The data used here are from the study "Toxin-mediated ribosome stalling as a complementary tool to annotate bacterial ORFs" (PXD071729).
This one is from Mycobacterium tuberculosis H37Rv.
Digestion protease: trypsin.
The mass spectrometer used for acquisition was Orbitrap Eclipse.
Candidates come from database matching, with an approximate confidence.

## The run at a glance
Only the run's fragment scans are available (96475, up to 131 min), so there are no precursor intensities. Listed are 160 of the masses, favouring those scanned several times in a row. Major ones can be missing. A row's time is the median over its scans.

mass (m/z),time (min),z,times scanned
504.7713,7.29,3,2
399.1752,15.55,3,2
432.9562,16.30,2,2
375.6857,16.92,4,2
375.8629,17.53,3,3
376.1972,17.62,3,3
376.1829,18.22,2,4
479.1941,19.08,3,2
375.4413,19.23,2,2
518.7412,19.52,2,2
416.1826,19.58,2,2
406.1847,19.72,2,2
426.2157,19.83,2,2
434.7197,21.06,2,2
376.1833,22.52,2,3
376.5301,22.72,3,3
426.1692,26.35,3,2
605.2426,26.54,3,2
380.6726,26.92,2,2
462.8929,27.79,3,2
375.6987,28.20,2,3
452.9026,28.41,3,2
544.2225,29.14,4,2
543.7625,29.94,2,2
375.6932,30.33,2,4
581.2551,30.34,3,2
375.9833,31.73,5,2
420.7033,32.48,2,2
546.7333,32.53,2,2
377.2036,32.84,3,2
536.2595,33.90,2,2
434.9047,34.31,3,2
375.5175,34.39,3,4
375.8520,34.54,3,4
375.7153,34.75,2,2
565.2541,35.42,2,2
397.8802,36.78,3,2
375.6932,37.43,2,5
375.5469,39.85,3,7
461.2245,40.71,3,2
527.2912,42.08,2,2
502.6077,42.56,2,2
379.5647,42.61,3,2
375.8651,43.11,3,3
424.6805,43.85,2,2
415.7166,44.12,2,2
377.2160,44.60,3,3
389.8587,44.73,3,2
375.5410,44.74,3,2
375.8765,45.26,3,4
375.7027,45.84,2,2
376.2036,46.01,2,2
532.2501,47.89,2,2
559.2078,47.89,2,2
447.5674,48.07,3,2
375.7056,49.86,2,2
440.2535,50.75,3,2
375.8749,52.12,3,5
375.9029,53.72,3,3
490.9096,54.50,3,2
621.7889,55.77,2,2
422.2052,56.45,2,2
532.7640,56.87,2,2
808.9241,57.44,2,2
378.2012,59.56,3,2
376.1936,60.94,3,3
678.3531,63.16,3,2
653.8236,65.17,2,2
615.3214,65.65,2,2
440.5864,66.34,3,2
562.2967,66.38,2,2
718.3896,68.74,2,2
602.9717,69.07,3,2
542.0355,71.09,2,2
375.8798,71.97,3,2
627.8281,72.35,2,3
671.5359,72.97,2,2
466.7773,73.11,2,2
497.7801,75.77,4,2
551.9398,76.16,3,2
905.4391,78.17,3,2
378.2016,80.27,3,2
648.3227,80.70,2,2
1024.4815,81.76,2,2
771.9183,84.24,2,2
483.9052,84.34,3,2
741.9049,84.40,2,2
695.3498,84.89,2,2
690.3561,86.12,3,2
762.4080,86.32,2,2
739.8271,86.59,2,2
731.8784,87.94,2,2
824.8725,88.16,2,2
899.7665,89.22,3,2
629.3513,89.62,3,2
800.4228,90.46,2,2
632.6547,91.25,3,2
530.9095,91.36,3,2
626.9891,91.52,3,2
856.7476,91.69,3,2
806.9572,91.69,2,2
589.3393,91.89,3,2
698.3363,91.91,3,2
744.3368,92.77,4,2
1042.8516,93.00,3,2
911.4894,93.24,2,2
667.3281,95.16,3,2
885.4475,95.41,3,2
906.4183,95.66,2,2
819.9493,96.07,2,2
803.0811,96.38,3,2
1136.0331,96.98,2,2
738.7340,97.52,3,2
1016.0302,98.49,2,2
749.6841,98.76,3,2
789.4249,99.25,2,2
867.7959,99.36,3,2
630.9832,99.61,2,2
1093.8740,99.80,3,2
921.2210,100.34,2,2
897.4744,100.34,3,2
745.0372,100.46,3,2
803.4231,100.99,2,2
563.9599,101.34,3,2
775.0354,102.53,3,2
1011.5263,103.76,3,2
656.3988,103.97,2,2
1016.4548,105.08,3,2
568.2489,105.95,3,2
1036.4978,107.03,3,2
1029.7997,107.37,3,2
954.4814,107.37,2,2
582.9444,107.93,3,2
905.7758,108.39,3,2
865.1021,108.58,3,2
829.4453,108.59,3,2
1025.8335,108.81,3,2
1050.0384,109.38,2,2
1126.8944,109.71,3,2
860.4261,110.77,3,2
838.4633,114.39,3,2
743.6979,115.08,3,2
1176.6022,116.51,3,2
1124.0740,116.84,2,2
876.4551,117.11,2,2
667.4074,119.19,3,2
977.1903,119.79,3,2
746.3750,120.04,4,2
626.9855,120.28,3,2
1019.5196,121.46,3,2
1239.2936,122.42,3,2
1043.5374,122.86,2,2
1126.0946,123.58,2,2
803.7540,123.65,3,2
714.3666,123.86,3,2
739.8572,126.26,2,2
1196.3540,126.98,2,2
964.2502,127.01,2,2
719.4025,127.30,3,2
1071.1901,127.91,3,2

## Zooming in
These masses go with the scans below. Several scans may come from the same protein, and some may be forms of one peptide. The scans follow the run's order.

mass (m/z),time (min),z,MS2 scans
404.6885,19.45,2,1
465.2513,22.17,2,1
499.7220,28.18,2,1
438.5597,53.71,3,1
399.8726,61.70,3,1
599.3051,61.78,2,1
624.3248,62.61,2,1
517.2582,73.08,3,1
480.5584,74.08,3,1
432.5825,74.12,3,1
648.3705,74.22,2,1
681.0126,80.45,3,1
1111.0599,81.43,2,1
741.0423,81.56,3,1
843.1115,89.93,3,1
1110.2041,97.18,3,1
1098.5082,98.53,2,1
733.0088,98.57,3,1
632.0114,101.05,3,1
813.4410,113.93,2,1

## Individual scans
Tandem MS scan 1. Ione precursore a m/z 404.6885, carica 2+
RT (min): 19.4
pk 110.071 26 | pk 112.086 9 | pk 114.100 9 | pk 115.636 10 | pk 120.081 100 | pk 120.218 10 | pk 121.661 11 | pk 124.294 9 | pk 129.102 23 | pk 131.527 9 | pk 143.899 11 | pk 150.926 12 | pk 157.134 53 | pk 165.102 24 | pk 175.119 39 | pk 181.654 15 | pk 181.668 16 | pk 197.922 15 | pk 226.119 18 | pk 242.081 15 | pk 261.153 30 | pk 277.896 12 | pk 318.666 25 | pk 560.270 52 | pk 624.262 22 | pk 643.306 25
Fragment assignments: no ion series assigned
Shortlist: unassigned

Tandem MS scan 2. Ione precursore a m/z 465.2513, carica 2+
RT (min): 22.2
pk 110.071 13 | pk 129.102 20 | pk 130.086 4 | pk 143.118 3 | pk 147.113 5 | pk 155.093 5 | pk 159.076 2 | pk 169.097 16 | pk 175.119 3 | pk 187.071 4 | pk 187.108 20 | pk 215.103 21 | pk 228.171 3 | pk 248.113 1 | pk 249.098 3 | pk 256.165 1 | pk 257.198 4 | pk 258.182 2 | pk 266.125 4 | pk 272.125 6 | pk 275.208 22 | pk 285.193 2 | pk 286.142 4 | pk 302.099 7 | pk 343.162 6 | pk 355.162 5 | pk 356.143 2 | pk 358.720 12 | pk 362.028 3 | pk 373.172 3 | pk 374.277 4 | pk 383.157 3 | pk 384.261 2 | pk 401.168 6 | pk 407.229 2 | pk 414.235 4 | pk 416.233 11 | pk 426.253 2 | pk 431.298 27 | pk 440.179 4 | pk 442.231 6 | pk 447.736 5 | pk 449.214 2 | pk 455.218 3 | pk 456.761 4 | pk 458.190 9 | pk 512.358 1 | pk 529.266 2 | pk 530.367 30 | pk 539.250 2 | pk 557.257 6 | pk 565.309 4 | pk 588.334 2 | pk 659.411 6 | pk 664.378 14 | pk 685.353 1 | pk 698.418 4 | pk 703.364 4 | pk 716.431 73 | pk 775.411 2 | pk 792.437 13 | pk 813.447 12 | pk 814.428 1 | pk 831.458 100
Fragment assignments:
mz,ion
175.119,y1 +R
565.309,y4 +VYQ
664.378,y5 +V
792.437,y6 +Q
266.125,b2 +HQ
449.214,y3-NH3
775.411,y6-NH3
248.113,b2-H2O
249.098,b2-NH3
110.071,immonium H
Shortlist:
1) HQVVYQR | strong
Source protein: Probable S-adenosylmethionine-dependent methyltransferase Rv3030 (Rv3030, P9WJZ1)
Likely co-fragmented peptide: VDGEVGVKK (2+), giving y1 147.113, b2 215.103, b3 272.125, y2 275.208, y3 374.277, b4 401.168, y4 431.298, y5 530.367, b6 557.257, y6 659.411, y7 716.431, y8 831.458

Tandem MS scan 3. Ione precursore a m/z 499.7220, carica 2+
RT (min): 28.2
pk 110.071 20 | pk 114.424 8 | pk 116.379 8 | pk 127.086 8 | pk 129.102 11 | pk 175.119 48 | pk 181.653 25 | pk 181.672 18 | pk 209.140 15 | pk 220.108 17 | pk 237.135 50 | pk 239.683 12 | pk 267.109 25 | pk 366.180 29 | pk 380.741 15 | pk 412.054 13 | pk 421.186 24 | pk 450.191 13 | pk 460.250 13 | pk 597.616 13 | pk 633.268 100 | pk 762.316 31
Fragment assignments:
mz,ion
175.119,y1 +R
421.186,y3 +MD
633.268,y5 +PD
762.316,y6 +E
450.191,y7^2+ +H
237.135,b2 +VH
366.180,b3 +E
209.140,a2
267.109,internal-HE
110.071,immonium H
Shortlist:
1) VHEPDMDR | very strong
Source protein: Steroid 3-ketoacyl-CoA thiolase (fadA5, I6XHI4)

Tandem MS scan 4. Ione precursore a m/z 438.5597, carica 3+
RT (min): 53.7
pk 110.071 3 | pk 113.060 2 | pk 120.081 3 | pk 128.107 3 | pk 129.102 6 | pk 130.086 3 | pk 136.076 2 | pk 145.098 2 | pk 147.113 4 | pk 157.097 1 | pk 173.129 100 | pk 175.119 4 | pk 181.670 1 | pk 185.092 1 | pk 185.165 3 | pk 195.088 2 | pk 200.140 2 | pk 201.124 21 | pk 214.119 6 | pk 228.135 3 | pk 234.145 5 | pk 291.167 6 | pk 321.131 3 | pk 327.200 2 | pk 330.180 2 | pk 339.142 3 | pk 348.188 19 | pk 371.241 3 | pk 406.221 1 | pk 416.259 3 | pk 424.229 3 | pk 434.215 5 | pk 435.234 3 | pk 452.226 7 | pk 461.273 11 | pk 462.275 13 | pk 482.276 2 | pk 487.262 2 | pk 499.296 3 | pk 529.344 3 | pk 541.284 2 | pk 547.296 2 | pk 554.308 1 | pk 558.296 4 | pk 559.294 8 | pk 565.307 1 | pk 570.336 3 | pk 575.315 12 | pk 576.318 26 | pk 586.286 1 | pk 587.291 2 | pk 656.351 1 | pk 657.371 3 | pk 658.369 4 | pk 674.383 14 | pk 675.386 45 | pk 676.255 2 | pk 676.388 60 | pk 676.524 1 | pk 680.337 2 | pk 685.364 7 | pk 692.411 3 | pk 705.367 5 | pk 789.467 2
Fragment assignments:
mz,ion
175.119,y1 +R
435.234,y3 +IM(ox)
195.088,b2 +HG
339.142,b4 +GS
452.226,b5 +I
565.307,b6 +I
680.337,b7 +D
371.241,y3-CH4SO
499.296,y4-CH4SO
570.336,y5-CH4SO
685.364,y6-CH4SO
321.131,b4-H2O
434.215,b5-H2O
547.296,b6-H2O
424.229,a5
110.071,immonium H
Shortlist:
1) HGGSIIDAQIM(ox)R | strong
Source protein: Probable S-adenosylmethionine-dependent methyltransferase Rv3030 (Rv3030, P9WJZ1)

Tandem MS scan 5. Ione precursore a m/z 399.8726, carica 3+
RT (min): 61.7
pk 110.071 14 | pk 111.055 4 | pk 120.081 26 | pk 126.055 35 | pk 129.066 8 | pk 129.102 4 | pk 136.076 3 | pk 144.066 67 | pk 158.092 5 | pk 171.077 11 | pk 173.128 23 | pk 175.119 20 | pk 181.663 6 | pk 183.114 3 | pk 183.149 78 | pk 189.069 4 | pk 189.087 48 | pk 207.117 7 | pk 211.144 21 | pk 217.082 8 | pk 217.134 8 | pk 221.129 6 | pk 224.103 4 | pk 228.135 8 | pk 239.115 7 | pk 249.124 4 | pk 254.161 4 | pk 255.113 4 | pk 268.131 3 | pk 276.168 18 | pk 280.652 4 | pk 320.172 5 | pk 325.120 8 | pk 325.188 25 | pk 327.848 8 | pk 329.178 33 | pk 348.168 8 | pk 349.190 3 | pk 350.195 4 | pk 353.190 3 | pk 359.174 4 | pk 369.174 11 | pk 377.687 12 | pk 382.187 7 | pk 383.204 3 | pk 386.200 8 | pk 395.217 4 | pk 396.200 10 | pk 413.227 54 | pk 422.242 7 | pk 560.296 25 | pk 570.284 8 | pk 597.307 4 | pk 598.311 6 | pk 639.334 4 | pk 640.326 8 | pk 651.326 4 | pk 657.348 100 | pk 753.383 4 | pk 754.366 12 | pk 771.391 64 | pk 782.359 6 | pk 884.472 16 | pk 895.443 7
Fragment assignments:
mz,ion
175.119,y1 +R
276.168,y2 +T
413.227,y3 +H
207.117,y3^2+
560.296,y4 +F
280.652,y4^2+
657.348,y5 +P
329.178,y5^2+
771.391,y6 +N
386.200,y6^2+
884.472,y7 +I
327.848,y8^3+ +P
217.082,b2 +DT
158.092,y1-NH3
395.217,y3-H2O
396.200,y3-NH3
639.334,y5-H2O
640.326,y5-NH3
320.172,y5-H2O^2+
753.383,y6-H2O
754.366,y6-NH3
377.687,y6-NH3^2+
189.087,a2
183.149,internal-PI-CO
211.144,internal-PI
228.135,internal-IN
239.115,internal-HT
325.188,internal-PIN
359.174,internal-NPF
382.187,internal-PFH
422.242,internal-PINP
110.071,immonium H
120.081,immonium F
Shortlist:
1) DTPINPFHTR | very strong
Source protein: Probable S-adenosylmethionine-dependent methyltransferase Rv3030 (Rv3030, P9WJZ1)

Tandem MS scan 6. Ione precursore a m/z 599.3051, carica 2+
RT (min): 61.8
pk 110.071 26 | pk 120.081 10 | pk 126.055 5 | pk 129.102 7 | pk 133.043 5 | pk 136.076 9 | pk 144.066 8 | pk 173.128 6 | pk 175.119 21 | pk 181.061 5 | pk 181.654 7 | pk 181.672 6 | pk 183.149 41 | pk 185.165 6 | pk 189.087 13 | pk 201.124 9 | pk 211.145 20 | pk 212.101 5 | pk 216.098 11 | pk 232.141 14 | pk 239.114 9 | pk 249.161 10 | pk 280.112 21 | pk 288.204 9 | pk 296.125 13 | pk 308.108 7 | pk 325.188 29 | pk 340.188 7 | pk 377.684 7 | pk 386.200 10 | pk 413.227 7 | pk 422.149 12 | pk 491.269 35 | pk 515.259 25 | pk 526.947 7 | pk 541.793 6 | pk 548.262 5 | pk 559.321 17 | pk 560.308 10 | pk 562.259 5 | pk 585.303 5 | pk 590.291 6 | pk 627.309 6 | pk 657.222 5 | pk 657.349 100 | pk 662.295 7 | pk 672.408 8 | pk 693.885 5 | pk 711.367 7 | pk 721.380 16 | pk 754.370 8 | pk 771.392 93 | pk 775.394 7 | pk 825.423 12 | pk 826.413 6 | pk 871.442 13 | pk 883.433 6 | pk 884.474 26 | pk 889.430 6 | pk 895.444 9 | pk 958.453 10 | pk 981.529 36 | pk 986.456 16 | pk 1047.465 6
The same neutral mass as scan 5, in a different charge state and at about the same time. Shared peaks include that scan's y1, y3, y5, y6, y6^2+ and y7.
Fragment assignments:
mz,ion
175.119,y1 +R
413.227,y3 +HT
657.349,y5 +PF
771.392,y6 +N
386.200,y6^2+
884.474,y7 +I
981.529,y8 +P
491.269,y8^2+
541.793,y9^2+ +T
754.370,y6-NH3
377.684,y6-NH3^2+
296.125,b3-H2O
189.087,a2
183.149,internal-PI-CO
211.145,internal-PI
239.114,internal-HT
325.188,internal-PIN
110.071,immonium H
120.081,immonium F
Shortlist:
1) DTPINPFHTR | very strong
Source protein: Probable S-adenosylmethionine-dependent methyltransferase Rv3030 (Rv3030, P9WJZ1)
Likely co-fragmented peptide: RAEVEQASDHIAAELR (3+), giving y2 288.204, y5 559.321, b5 585.303, y6 672.408, b9 986.456

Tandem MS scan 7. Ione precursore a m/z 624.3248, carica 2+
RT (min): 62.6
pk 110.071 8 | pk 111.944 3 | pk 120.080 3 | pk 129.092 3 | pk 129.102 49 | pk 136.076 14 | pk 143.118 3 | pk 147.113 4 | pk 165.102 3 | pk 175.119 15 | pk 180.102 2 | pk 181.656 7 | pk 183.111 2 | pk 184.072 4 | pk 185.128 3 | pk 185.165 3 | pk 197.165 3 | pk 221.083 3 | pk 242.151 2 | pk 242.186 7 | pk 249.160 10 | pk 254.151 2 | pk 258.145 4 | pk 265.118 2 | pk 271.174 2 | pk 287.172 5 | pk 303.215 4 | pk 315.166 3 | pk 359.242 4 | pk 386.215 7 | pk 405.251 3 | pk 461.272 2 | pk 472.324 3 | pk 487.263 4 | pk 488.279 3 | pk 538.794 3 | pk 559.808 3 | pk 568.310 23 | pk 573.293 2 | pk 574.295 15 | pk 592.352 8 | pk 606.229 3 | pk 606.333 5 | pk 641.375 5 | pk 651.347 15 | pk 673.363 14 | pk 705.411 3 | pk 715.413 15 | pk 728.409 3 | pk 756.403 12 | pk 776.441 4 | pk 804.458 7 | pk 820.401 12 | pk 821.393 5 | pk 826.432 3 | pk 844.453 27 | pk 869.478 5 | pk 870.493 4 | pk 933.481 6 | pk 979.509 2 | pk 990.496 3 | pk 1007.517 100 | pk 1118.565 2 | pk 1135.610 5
Fragment assignments:
mz,ion
175.119,y1 +R
386.215,y3 +PN
487.263,y4 +T
574.295,y5 +S
673.363,y6 +V
820.401,y7 +M(ox)
933.481,y8 +L
315.166,b4
756.403,y7-CH4SO
869.478,y8-CH4SO
184.072,b3-H2O
287.172,a4
Shortlist:
1) GSGLLM(ox)VSTPNR | very strong
Source protein: Probable S-adenosylmethionine-dependent methyltransferase Rv3030 (Rv3030, P9WJZ1)
Likely co-fragmented peptide: LKYENELALR (2+), giving b2 242.186, y3 359.242, b3 405.251, y4 472.324, y6 715.413, y7 844.453, y8 1007.517, y9 1135.610

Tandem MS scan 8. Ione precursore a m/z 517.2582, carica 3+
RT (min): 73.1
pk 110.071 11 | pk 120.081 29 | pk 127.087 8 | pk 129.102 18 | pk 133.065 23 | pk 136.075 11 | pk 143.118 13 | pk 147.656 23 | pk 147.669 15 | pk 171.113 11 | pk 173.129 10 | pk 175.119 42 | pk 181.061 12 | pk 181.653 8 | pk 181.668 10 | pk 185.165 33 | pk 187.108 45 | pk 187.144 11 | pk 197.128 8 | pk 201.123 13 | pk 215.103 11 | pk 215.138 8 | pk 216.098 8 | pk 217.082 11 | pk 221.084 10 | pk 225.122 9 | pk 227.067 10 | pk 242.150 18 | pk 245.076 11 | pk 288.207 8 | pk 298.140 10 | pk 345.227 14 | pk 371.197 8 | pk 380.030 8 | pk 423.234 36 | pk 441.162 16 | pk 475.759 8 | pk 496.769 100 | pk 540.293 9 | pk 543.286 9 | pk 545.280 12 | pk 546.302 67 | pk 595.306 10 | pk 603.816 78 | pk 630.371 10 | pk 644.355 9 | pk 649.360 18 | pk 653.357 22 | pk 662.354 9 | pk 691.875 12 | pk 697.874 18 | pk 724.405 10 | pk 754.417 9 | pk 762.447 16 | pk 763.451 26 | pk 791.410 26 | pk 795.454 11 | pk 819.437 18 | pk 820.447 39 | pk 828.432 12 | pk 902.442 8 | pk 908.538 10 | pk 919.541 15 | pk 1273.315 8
Fragment assignments:
mz,ion
175.119,y1 +R
546.302,y4 +SQR
423.234,y7^2+ +GLE
496.769,y8^2+ +F
603.816,y10^2+ +DV
653.357,y11^2+ +V
245.076,b2 +ED
828.432,y7-NH3
595.306,y10-NH3^2+
227.067,b2-H2O
441.162,b4-H2O
217.082,a2
120.081,immonium F
Shortlist:
1) EDVDVFGLESQRR | very strong
Source protein: Steroid 3-ketoacyl-CoA thiolase (fadA5, I6XHI4)

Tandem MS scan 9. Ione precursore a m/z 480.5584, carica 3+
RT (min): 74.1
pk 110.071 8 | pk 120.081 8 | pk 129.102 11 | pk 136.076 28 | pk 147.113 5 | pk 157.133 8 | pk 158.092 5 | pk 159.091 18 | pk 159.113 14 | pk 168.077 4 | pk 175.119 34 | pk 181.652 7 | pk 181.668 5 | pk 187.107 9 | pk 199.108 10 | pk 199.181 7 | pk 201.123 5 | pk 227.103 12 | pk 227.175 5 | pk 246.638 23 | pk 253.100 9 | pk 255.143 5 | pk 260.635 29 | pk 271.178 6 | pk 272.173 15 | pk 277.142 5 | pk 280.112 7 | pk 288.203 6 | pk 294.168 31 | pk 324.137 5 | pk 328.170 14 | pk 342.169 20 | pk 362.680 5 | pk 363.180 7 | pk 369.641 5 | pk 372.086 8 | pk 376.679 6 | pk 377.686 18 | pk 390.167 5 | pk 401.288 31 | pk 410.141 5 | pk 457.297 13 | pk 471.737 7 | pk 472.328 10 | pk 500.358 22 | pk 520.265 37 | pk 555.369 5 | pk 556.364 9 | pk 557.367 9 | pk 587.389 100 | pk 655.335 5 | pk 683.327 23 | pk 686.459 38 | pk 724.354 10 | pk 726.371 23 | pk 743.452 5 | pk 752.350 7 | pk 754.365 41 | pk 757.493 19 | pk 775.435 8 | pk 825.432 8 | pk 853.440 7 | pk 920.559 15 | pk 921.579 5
Fragment assignments: no ion series assigned
Shortlist: unidentified
Part of the spectrum fits: RHPEYAVSVLLR (3+), giving y1 175.119, y2 288.203, b2 294.168, y3 401.288, y4 500.358, b4 520.265, y5 587.389, b5 683.327, y6 686.459, b6 754.365, y7 757.493, y8 920.559

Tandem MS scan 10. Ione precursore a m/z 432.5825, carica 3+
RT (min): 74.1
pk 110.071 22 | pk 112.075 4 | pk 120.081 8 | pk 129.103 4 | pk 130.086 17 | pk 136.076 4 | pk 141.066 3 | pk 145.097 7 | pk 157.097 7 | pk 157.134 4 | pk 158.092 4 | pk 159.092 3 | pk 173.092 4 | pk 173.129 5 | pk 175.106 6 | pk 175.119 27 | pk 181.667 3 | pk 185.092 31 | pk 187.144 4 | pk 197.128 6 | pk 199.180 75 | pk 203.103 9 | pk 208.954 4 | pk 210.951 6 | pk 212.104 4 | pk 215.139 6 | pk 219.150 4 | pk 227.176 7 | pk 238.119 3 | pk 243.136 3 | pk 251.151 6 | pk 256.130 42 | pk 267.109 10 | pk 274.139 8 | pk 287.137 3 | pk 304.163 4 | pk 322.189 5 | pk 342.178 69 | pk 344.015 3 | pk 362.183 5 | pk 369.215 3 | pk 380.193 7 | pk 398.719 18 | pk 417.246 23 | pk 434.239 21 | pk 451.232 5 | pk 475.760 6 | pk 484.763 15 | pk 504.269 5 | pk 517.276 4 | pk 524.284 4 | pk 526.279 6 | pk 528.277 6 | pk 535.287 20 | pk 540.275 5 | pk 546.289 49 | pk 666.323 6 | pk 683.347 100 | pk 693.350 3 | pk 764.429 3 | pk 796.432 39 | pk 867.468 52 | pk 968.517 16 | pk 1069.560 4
Fragment assignments:
mz,ion
175.119,y1 +R
304.163,y2 +E
417.246,y3 +L
546.289,y4 +E
683.347,y5 +H
342.178,y5^2+
796.432,y6 +L
398.719,y6^2+
867.468,y7 +A
434.239,y7^2+
968.517,y8 +T
484.763,y8^2+
1069.560,y9 +T
535.287,y9^2+
227.176,b2 +LI
158.092,y1-NH3
287.137,y2-NH3
528.277,y4-H2O
666.323,y5-NH3
475.760,y8-H2O^2+
526.279,y9-H2O^2+
199.180,a2
145.097,internal-TA-CO
173.092,internal-TA
175.106,internal-TT-CO
185.092,internal-TT-H2O
187.144,internal-IT-CO
197.128,internal-IT-H2O
203.103,internal-TT
215.139,internal-IT
243.136,internal-EL
251.151,internal-LH
256.130,internal-TTA-H2O
267.109,internal-HE
274.139,internal-TTA
322.189,internal-ALH
362.183,internal-LHE-H2O
380.193,internal-LHE
451.232,internal-ALHE
110.071,immonium H
Shortlist:
1) LITTALHELER | very strong
Source protein: Steroid 3-ketoacyl-CoA thiolase (fadA5, I6XHI4)

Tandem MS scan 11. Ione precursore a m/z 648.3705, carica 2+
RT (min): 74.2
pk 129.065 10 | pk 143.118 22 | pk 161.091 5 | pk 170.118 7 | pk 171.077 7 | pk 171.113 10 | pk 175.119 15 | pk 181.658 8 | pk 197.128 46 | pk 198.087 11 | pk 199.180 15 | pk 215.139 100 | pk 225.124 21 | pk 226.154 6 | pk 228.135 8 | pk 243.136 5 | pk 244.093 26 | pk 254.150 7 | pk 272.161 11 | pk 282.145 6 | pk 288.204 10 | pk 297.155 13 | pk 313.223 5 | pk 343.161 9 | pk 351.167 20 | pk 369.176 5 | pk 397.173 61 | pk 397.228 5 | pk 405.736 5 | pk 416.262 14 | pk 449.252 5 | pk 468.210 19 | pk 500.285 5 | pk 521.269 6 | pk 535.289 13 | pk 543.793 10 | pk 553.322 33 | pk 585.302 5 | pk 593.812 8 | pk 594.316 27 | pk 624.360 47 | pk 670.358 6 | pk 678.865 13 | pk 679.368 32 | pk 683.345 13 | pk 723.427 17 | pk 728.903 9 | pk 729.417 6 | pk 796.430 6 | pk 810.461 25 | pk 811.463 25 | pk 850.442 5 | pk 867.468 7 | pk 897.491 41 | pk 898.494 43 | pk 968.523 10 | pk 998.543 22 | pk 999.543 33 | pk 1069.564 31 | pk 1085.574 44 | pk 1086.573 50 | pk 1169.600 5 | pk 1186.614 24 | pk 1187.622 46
Same neutral mass as scan 10, in a different charge state and at about the same time. Shared peaks include that scan's y1, y5, y6, y7, y8, y9 and y9^2+.
Fragment assignments:
mz,ion
175.119,y1 +R
683.345,y5
796.430,y6 +L
867.468,y7 +A
968.523,y8 +T
1069.564,y9 +T
535.289,y9^2+
850.442,y7-NH3
199.180,a2
Shortlist:
1) LITTALHELER | strong
Source protein: Steroid 3-ketoacyl-CoA thiolase (fadA5, I6XHI4)
Likely co-fragmented peptide: EIGDAVGLTSTSSVAHQLR (3+), giving b2 243.136, y2 288.204, y3 416.262, y4 553.322, y5 624.360, y6 723.427, y7 810.461, y8 897.491, y9 998.543, y10 1085.574, y11 1186.614

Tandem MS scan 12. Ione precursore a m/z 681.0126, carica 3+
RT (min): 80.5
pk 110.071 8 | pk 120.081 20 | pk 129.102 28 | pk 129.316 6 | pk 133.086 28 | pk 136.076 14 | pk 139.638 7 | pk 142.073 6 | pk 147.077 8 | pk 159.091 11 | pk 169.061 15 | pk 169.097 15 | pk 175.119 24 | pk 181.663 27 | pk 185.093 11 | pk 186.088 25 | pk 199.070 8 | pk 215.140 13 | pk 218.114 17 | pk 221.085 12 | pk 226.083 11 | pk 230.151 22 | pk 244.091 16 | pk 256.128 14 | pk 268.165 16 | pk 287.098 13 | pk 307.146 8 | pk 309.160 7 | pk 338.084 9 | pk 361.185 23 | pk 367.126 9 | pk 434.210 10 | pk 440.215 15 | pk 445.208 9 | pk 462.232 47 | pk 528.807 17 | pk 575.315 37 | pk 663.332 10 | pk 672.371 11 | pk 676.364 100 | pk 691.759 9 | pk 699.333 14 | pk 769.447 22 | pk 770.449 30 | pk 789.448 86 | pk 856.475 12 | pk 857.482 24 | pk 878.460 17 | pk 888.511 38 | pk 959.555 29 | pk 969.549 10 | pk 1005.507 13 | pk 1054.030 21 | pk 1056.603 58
Fragment assignments:
mz,ion
175.119,y1 +R
361.185,y3 +GE
462.232,y4 +T
575.315,y5 +L
676.364,y6 +T
789.448,y7 +L
888.511,y8 +V
959.555,y9 +A
1056.603,y10 +P
528.807,y10^2+
287.098,b3 +GDN
445.208,y4-NH3
367.126,b4-NH3
169.097,internal-PA
185.093,internal-PS
215.140,internal-LT
256.128,internal-PSA
268.165,internal-PAV
440.215,internal-PPSAS
Shortlist:
1) GDNPPSASTASPAVLTLTGER | very strong
Source protein: Probable S-adenosylmethionine-dependent methyltransferase Rv3030 (Rv3030, P9WJZ1)

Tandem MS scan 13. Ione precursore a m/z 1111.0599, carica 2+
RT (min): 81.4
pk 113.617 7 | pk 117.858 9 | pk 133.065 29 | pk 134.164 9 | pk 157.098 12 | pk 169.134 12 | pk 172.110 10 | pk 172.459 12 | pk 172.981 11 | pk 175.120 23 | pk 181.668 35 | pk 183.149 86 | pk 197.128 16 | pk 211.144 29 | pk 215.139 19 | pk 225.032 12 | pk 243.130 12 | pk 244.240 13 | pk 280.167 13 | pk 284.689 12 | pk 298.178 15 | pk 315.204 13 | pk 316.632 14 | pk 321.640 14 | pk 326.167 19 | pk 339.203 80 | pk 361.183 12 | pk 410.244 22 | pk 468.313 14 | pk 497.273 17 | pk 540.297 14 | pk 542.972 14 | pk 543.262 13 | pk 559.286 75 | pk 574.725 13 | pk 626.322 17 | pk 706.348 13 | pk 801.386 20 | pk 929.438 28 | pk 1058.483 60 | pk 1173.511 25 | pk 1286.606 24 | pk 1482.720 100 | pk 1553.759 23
Fragment assignments:
mz,ion
175.120,y1 +R
361.183,y3 +GE
559.286,y5 +PT
801.386,y7 +NQ
929.438,y8 +Q
1058.483,y9 +E
1173.511,y10 +D
1286.606,y11 +L
1482.720,y13 +PV
1553.759,y14 +A
243.130,b2 +EI
540.297,b5 +SPI
215.139,a2
169.134,internal-PV-CO
183.149,internal-PI-CO
197.128,internal-PV
211.144,internal-PI
280.167,internal-ISP-H2O
298.178,internal-ISP
339.203,internal-PIQ
Shortlist:
1) EISPIQAPVLDEQNQPTGER | very strong
Source protein: Steroid 3-ketoacyl-CoA thiolase (fadA5, I6XHI4)

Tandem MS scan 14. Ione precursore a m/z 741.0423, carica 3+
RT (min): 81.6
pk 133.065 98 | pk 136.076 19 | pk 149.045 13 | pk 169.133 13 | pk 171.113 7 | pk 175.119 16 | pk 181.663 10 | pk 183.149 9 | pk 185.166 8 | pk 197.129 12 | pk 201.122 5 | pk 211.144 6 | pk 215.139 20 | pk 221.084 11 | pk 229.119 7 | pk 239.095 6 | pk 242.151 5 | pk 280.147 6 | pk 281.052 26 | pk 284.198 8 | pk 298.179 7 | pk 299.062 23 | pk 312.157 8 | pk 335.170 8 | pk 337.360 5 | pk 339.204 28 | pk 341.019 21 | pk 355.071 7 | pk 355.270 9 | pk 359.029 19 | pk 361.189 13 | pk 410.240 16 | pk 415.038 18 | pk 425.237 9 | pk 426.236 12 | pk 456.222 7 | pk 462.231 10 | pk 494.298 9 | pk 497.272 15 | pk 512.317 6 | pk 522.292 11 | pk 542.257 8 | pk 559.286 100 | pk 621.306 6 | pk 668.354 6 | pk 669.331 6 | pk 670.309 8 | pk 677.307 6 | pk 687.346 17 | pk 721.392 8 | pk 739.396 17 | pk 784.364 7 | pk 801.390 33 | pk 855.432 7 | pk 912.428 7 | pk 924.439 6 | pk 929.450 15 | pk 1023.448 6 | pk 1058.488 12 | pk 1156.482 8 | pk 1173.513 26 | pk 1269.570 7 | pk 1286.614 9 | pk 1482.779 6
The same neutral mass as scan 13, in a different charge state and at about the same time. The peaks in common include that scan's y1, y3, y5, y7, y8, y9, y10 and y11.
Fragment assignments:
mz,ion
175.119,y1 +R
361.189,y3 +GE
462.231,y4 +T
559.286,y5 +P
280.147,y5^2+
687.346,y6 +Q
801.390,y7 +N
929.450,y8 +Q
1058.488,y9 +E
1173.513,y10 +D
1286.614,y11 +L
668.354,b6
739.396,b7 +A
542.257,y5-NH3
669.331,y6-H2O
670.309,y6-NH3
335.170,y6-H2O^2+
784.364,y7-NH3
912.428,y8-NH3
456.222,y8-H2O^2+
1156.482,y10-NH3
1269.570,y11-NH3
312.157,b3-H2O
522.292,b5-H2O
721.392,b7-H2O
215.139,a2
169.133,internal-PV-CO
183.149,internal-PI-CO
197.129,internal-PV
201.122,internal-IS
211.144,internal-PI
229.119,internal-LD
242.151,internal-IQ
298.179,internal-ISP
339.204,internal-PIQ
410.240,internal-PIQA
426.236,internal-SPIQ
Shortlist:
1) EISPIQAPVLDEQNQPTGER | very strong
Source protein: Steroid 3-ketoacyl-CoA thiolase (fadA5, I6XHI4)

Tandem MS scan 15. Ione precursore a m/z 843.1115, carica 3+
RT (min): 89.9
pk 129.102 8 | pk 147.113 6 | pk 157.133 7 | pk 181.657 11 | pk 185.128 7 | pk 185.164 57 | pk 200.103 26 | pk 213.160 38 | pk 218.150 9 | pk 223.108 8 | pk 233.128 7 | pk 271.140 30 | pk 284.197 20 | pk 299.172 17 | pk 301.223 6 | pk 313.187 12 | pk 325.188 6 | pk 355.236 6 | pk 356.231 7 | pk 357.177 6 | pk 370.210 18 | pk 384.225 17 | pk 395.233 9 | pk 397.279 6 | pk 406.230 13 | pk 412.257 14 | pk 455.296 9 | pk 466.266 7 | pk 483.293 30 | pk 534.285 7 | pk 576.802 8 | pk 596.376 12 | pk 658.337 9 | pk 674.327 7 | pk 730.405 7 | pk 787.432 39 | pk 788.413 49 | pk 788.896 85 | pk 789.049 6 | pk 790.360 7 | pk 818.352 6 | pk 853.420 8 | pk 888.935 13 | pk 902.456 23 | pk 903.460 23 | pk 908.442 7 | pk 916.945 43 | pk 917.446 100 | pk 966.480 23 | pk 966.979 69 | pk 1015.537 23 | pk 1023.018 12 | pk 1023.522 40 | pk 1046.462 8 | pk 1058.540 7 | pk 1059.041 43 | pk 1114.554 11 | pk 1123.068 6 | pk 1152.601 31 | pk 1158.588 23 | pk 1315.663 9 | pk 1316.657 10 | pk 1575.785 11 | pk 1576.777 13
Fragment assignments:
mz,ion
147.113,y1 +K
218.150,y2 +A
406.230,y4 +ST
534.285,y5 +Q
730.405,y7 +PV
787.432,y8 +G
902.456,y9 +D
1015.537,y10 +L
1152.601,y11 +H
576.802,y11^2+
1315.663,y12 +Y
658.337,y12^2+
1575.785,y14 +PY
916.945,y17^2+ +GAE
966.480,y18^2+ +V
1023.018,y19^2+ +L
1058.540,y20^2+ +A
213.160,b2 +IV
284.197,b3 +A
412.257,b4 +Q
483.293,b5 +A
596.376,b6 +L
129.102,y1-H2O
395.233,b4-NH3
466.266,b5-NH3
185.164,a2
455.296,a5
271.140,internal-AQA
299.172,internal-VAQ
313.187,internal-QAL
325.188,internal-PVQ
357.177,internal-VGAE
370.210,internal-VAQA
384.225,internal-AQAL
674.327,internal-PYYHL
903.460,y9 M+1
1316.657,y12 M+1
1576.777,y14 M+1
Shortlist:
1) IVAQALVGAEPYYHLDGPVQSTAK | very strong
Source protein: Steroid 3-ketoacyl-CoA thiolase (fadA5, I6XHI4)

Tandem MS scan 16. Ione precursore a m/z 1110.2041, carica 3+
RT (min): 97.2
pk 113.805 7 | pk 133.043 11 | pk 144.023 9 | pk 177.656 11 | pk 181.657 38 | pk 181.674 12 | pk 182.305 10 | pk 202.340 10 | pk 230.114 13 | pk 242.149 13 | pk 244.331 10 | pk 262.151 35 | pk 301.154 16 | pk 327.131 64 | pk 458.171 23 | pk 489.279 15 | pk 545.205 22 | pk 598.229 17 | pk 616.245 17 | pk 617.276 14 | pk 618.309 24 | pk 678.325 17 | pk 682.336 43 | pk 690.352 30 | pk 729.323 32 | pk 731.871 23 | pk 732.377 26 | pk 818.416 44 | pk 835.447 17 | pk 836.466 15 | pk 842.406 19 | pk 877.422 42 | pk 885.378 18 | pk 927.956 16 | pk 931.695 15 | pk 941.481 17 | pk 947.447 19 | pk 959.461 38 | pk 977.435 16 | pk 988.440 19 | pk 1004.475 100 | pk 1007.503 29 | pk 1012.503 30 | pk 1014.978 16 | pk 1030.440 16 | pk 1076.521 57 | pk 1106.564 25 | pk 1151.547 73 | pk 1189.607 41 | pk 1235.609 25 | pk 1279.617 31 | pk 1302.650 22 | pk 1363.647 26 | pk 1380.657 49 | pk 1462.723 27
Fragment assignments:
mz,ion
262.151,y2 +SR
489.279,y4 +NI
690.352,y6 +SN
818.416,y7 +Q
947.447,y8 +E
1004.475,y9 +G
1151.547,y10 +F
1279.617,y11 +Q
1380.657,y12 +T
242.149,b3 +AGI
835.447,b9
1007.503,b11 +GD
1106.564,b12 +V
1235.609,b13 +E
618.309,b13^2+
1363.647,b14 +Q
682.336,b14^2+
1462.723,b15 +V
731.871,b15^2+
230.114,internal-TQ
133.043,immonium C(cam)
732.377,b15^2+ M+1
Shortlist:
1) AGIQSGLHAGDVEQVIGGC(cam)VTQFGEQSNNISR | very strong
Source protein: Steroid 3-ketoacyl-CoA thiolase (fadA5, I6XHI4)

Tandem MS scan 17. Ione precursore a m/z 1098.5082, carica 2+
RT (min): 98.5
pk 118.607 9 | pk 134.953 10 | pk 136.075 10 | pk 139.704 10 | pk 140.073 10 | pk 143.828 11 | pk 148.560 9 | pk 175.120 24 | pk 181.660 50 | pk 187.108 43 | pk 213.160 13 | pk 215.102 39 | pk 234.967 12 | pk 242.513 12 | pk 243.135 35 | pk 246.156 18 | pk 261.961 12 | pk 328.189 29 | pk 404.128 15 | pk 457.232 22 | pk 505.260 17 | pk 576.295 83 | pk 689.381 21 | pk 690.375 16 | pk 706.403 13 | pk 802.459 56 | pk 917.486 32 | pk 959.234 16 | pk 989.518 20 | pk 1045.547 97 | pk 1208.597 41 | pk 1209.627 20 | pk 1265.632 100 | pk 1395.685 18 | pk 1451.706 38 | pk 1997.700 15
Fragment assignments:
mz,ion
175.120,y1 +R
246.156,y2 +A
505.260,y4 +C(cam)V
576.295,y5 +A
689.381,y6 +I
802.459,y7 +L
917.486,y8 +D
1045.547,y10 +GA
1208.597,y11 +Y
1265.632,y12 +G
1451.706,y14 +GE
215.102,b2 +DV
328.189,b3 +L
457.232,b4 +E
187.108,a2
213.160,internal-VL
243.135,internal-LE
404.128,internal-GC(cam)GE
136.075,immonium Y
Shortlist:
1) DVLEAGC(cam)GEGYGADLIAC(cam)VAR | very strong
Source protein: Probable S-adenosylmethionine-dependent methyltransferase Rv3030 (Rv3030, P9WJZ1)

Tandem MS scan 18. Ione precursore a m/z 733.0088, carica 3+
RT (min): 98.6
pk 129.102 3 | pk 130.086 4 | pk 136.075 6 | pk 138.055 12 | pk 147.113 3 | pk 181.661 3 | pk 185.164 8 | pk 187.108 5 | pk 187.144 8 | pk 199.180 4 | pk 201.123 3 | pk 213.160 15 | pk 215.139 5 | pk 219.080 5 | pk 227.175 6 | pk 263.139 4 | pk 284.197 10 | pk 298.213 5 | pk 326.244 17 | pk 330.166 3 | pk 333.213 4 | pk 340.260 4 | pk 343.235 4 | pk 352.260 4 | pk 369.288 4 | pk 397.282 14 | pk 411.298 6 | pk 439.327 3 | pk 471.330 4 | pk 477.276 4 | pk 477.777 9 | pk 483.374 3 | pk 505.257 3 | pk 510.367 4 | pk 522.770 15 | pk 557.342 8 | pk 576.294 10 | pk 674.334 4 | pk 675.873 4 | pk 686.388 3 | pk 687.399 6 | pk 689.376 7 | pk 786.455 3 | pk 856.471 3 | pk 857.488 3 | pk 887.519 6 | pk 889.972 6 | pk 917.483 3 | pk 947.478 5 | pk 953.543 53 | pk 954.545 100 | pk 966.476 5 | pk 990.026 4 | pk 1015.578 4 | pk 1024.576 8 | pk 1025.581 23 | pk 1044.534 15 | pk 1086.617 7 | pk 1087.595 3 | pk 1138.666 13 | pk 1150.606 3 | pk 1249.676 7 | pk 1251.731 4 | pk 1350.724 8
Fragment assignments:
mz,ion
505.257,y4
576.294,y5 +A
689.376,y6 +I
917.483,y8 +DL
187.108,a2
136.075,immonium Y
Shortlist:
1) DVLEAGC(cam)GEGYGADLIAC(cam)VAR isolated at M+1 | weak
Source protein: Probable S-adenosylmethionine-dependent methyltransferase Rv3030 (Rv3030, P9WJZ1), if the peptide is right

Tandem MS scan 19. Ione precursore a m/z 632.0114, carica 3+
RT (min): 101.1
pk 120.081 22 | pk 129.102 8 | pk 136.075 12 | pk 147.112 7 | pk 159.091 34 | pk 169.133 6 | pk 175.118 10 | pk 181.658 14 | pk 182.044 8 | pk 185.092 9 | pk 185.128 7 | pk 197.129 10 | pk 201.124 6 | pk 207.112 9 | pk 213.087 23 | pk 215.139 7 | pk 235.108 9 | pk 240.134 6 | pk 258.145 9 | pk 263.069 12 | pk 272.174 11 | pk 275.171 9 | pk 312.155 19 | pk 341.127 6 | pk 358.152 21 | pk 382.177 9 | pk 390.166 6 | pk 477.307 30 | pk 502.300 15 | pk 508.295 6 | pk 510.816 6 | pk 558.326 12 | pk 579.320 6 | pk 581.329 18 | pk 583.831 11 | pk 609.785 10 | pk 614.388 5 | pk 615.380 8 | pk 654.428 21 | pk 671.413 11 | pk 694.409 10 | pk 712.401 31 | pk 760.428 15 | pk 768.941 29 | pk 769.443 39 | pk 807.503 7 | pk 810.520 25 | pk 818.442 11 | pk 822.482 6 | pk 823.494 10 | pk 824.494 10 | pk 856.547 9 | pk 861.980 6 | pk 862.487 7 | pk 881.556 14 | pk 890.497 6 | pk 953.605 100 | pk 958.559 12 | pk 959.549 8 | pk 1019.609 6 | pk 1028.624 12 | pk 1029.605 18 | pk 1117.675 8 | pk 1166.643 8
Fragment assignments:
mz,ion
147.112,y1 +K
275.171,y2 +Q
502.300,y5 +GAV
615.380,y6 +L
958.559,y9 +TEL
1029.605,y10 +A
1166.643,y11 +H
583.831,y11^2+
712.401,y14^2+ +SGL
768.941,y15^2+ +L
861.980,y16^2+ +W
890.497,y17^2+ +G
358.152,b3 +NGW
129.102,y1-H2O
258.145,y2-NH3
760.428,y15-NH3^2+
341.127,b3-NH3
159.091,immonium W
769.443,y15^2+ M+1
862.487,y16^2+ M+1
Shortlist:
1) NGWLSGLHATELLGAVQK | very strong
Source protein: Steroid 3-ketoacyl-CoA thiolase (fadA5, I6XHI4)

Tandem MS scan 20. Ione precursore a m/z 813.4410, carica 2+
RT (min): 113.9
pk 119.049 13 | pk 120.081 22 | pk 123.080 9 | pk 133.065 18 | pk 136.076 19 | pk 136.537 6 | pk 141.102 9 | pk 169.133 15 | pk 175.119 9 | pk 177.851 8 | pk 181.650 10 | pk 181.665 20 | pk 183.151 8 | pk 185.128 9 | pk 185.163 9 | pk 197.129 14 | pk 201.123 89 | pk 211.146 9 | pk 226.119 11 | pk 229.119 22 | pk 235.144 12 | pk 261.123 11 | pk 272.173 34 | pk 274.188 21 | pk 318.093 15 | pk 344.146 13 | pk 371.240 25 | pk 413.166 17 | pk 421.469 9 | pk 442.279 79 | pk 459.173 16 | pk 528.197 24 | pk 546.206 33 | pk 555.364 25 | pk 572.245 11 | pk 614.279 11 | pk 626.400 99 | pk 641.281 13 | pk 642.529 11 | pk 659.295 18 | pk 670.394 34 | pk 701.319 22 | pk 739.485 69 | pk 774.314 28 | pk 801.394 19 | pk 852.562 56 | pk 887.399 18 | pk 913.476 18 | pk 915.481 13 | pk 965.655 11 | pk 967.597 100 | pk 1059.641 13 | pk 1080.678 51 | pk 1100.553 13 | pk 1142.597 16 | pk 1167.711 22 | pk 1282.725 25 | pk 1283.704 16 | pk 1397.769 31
Fragment assignments:
mz,ion
272.173,y2 +RP
371.240,y3 +V
442.279,y4 +A
555.364,y5 +I
626.400,y6 +A
739.485,y7 +I
852.562,y8 +L
967.597,y9 +D
1080.678,y10 +L
1167.711,y11 +S
1397.769,y13 +DD
229.119,b2 +DI
344.146,b3 +D
459.173,b4 +D
546.206,b5 +S
659.295,b6 +L
774.314,b7 +D
887.399,b8 +L
528.197,b5-H2O
641.281,b6-H2O
201.123,a2
185.128,internal-IA
318.093,internal-DDS
Shortlist:
1) DIDDSLDLIAIAVRP | very strong
Source protein: Probable S-adenosylmethionine-dependent methyltransferase Rv3030 (Rv3030, P9WJZ1)

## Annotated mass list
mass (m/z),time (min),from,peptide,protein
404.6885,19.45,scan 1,no label,-
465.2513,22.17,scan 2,HQVVYQR,Rv3030
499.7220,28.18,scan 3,VHEPDMDR,fadA5
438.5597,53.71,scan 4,HGGSIIDAQIM(ox)R,Rv3030
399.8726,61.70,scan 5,DTPINPFHTR,Rv3030
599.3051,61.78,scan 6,DTPINPFHTR,Rv3030
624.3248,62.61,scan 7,GSGLLM(ox)VSTPNR,Rv3030
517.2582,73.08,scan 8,EDVDVFGLESQRR,fadA5
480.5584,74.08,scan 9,no label,-
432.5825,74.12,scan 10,LITTALHELER,fadA5
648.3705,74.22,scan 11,LITTALHELER,fadA5
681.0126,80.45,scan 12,GDNPPSASTASPAVLTLTGER,Rv3030
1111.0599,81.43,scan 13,EISPIQAPVLDEQNQPTGER,fadA5
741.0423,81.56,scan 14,EISPIQAPVLDEQNQPTGER,fadA5
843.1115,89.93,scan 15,IVAQALVGAEPYYHLDGPVQSTAK,fadA5
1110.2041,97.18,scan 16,AGIQSGLHAGDVEQVIGGC(cam)VTQFGEQSNNISR,fadA5
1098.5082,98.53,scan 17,DVLEAGC(cam)GEGYGADLIAC(cam)VAR,Rv3030
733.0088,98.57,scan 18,DVLEAGC(cam)GEGYGADLIAC(cam)VAR isolated at M+1 (uncertain),"Rv3030, if the peptide is right"
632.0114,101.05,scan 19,NGWLSGLHATELLGAVQK,fadA5
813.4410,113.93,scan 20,DIDDSLDLIAIAVRP,Rv3030

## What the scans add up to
- Scans 2, 4, 5, 6, 7, 12, 17 and 20: 7 peptides of Probable S-adenosylmethionine-dependent methyltransferase Rv3030 (Rv3030, P9WJZ1). These scans cover residues 14-34, 49-55, 64-84, 151-162, 170-179, 216-227 and 260-274 of its 274 residues. Scan 18 may belong here too.
- Scans 3, 8, 10, 11, 13, 14, 15, 16 and 19: 7 peptides of Steroid 3-ketoacyl-CoA thiolase (fadA5, I6XHI4). These scans cover residues 18-35, 41-72, 167-179, 192-211, 274-297, 328-335 and 356-366 of its 391 residues.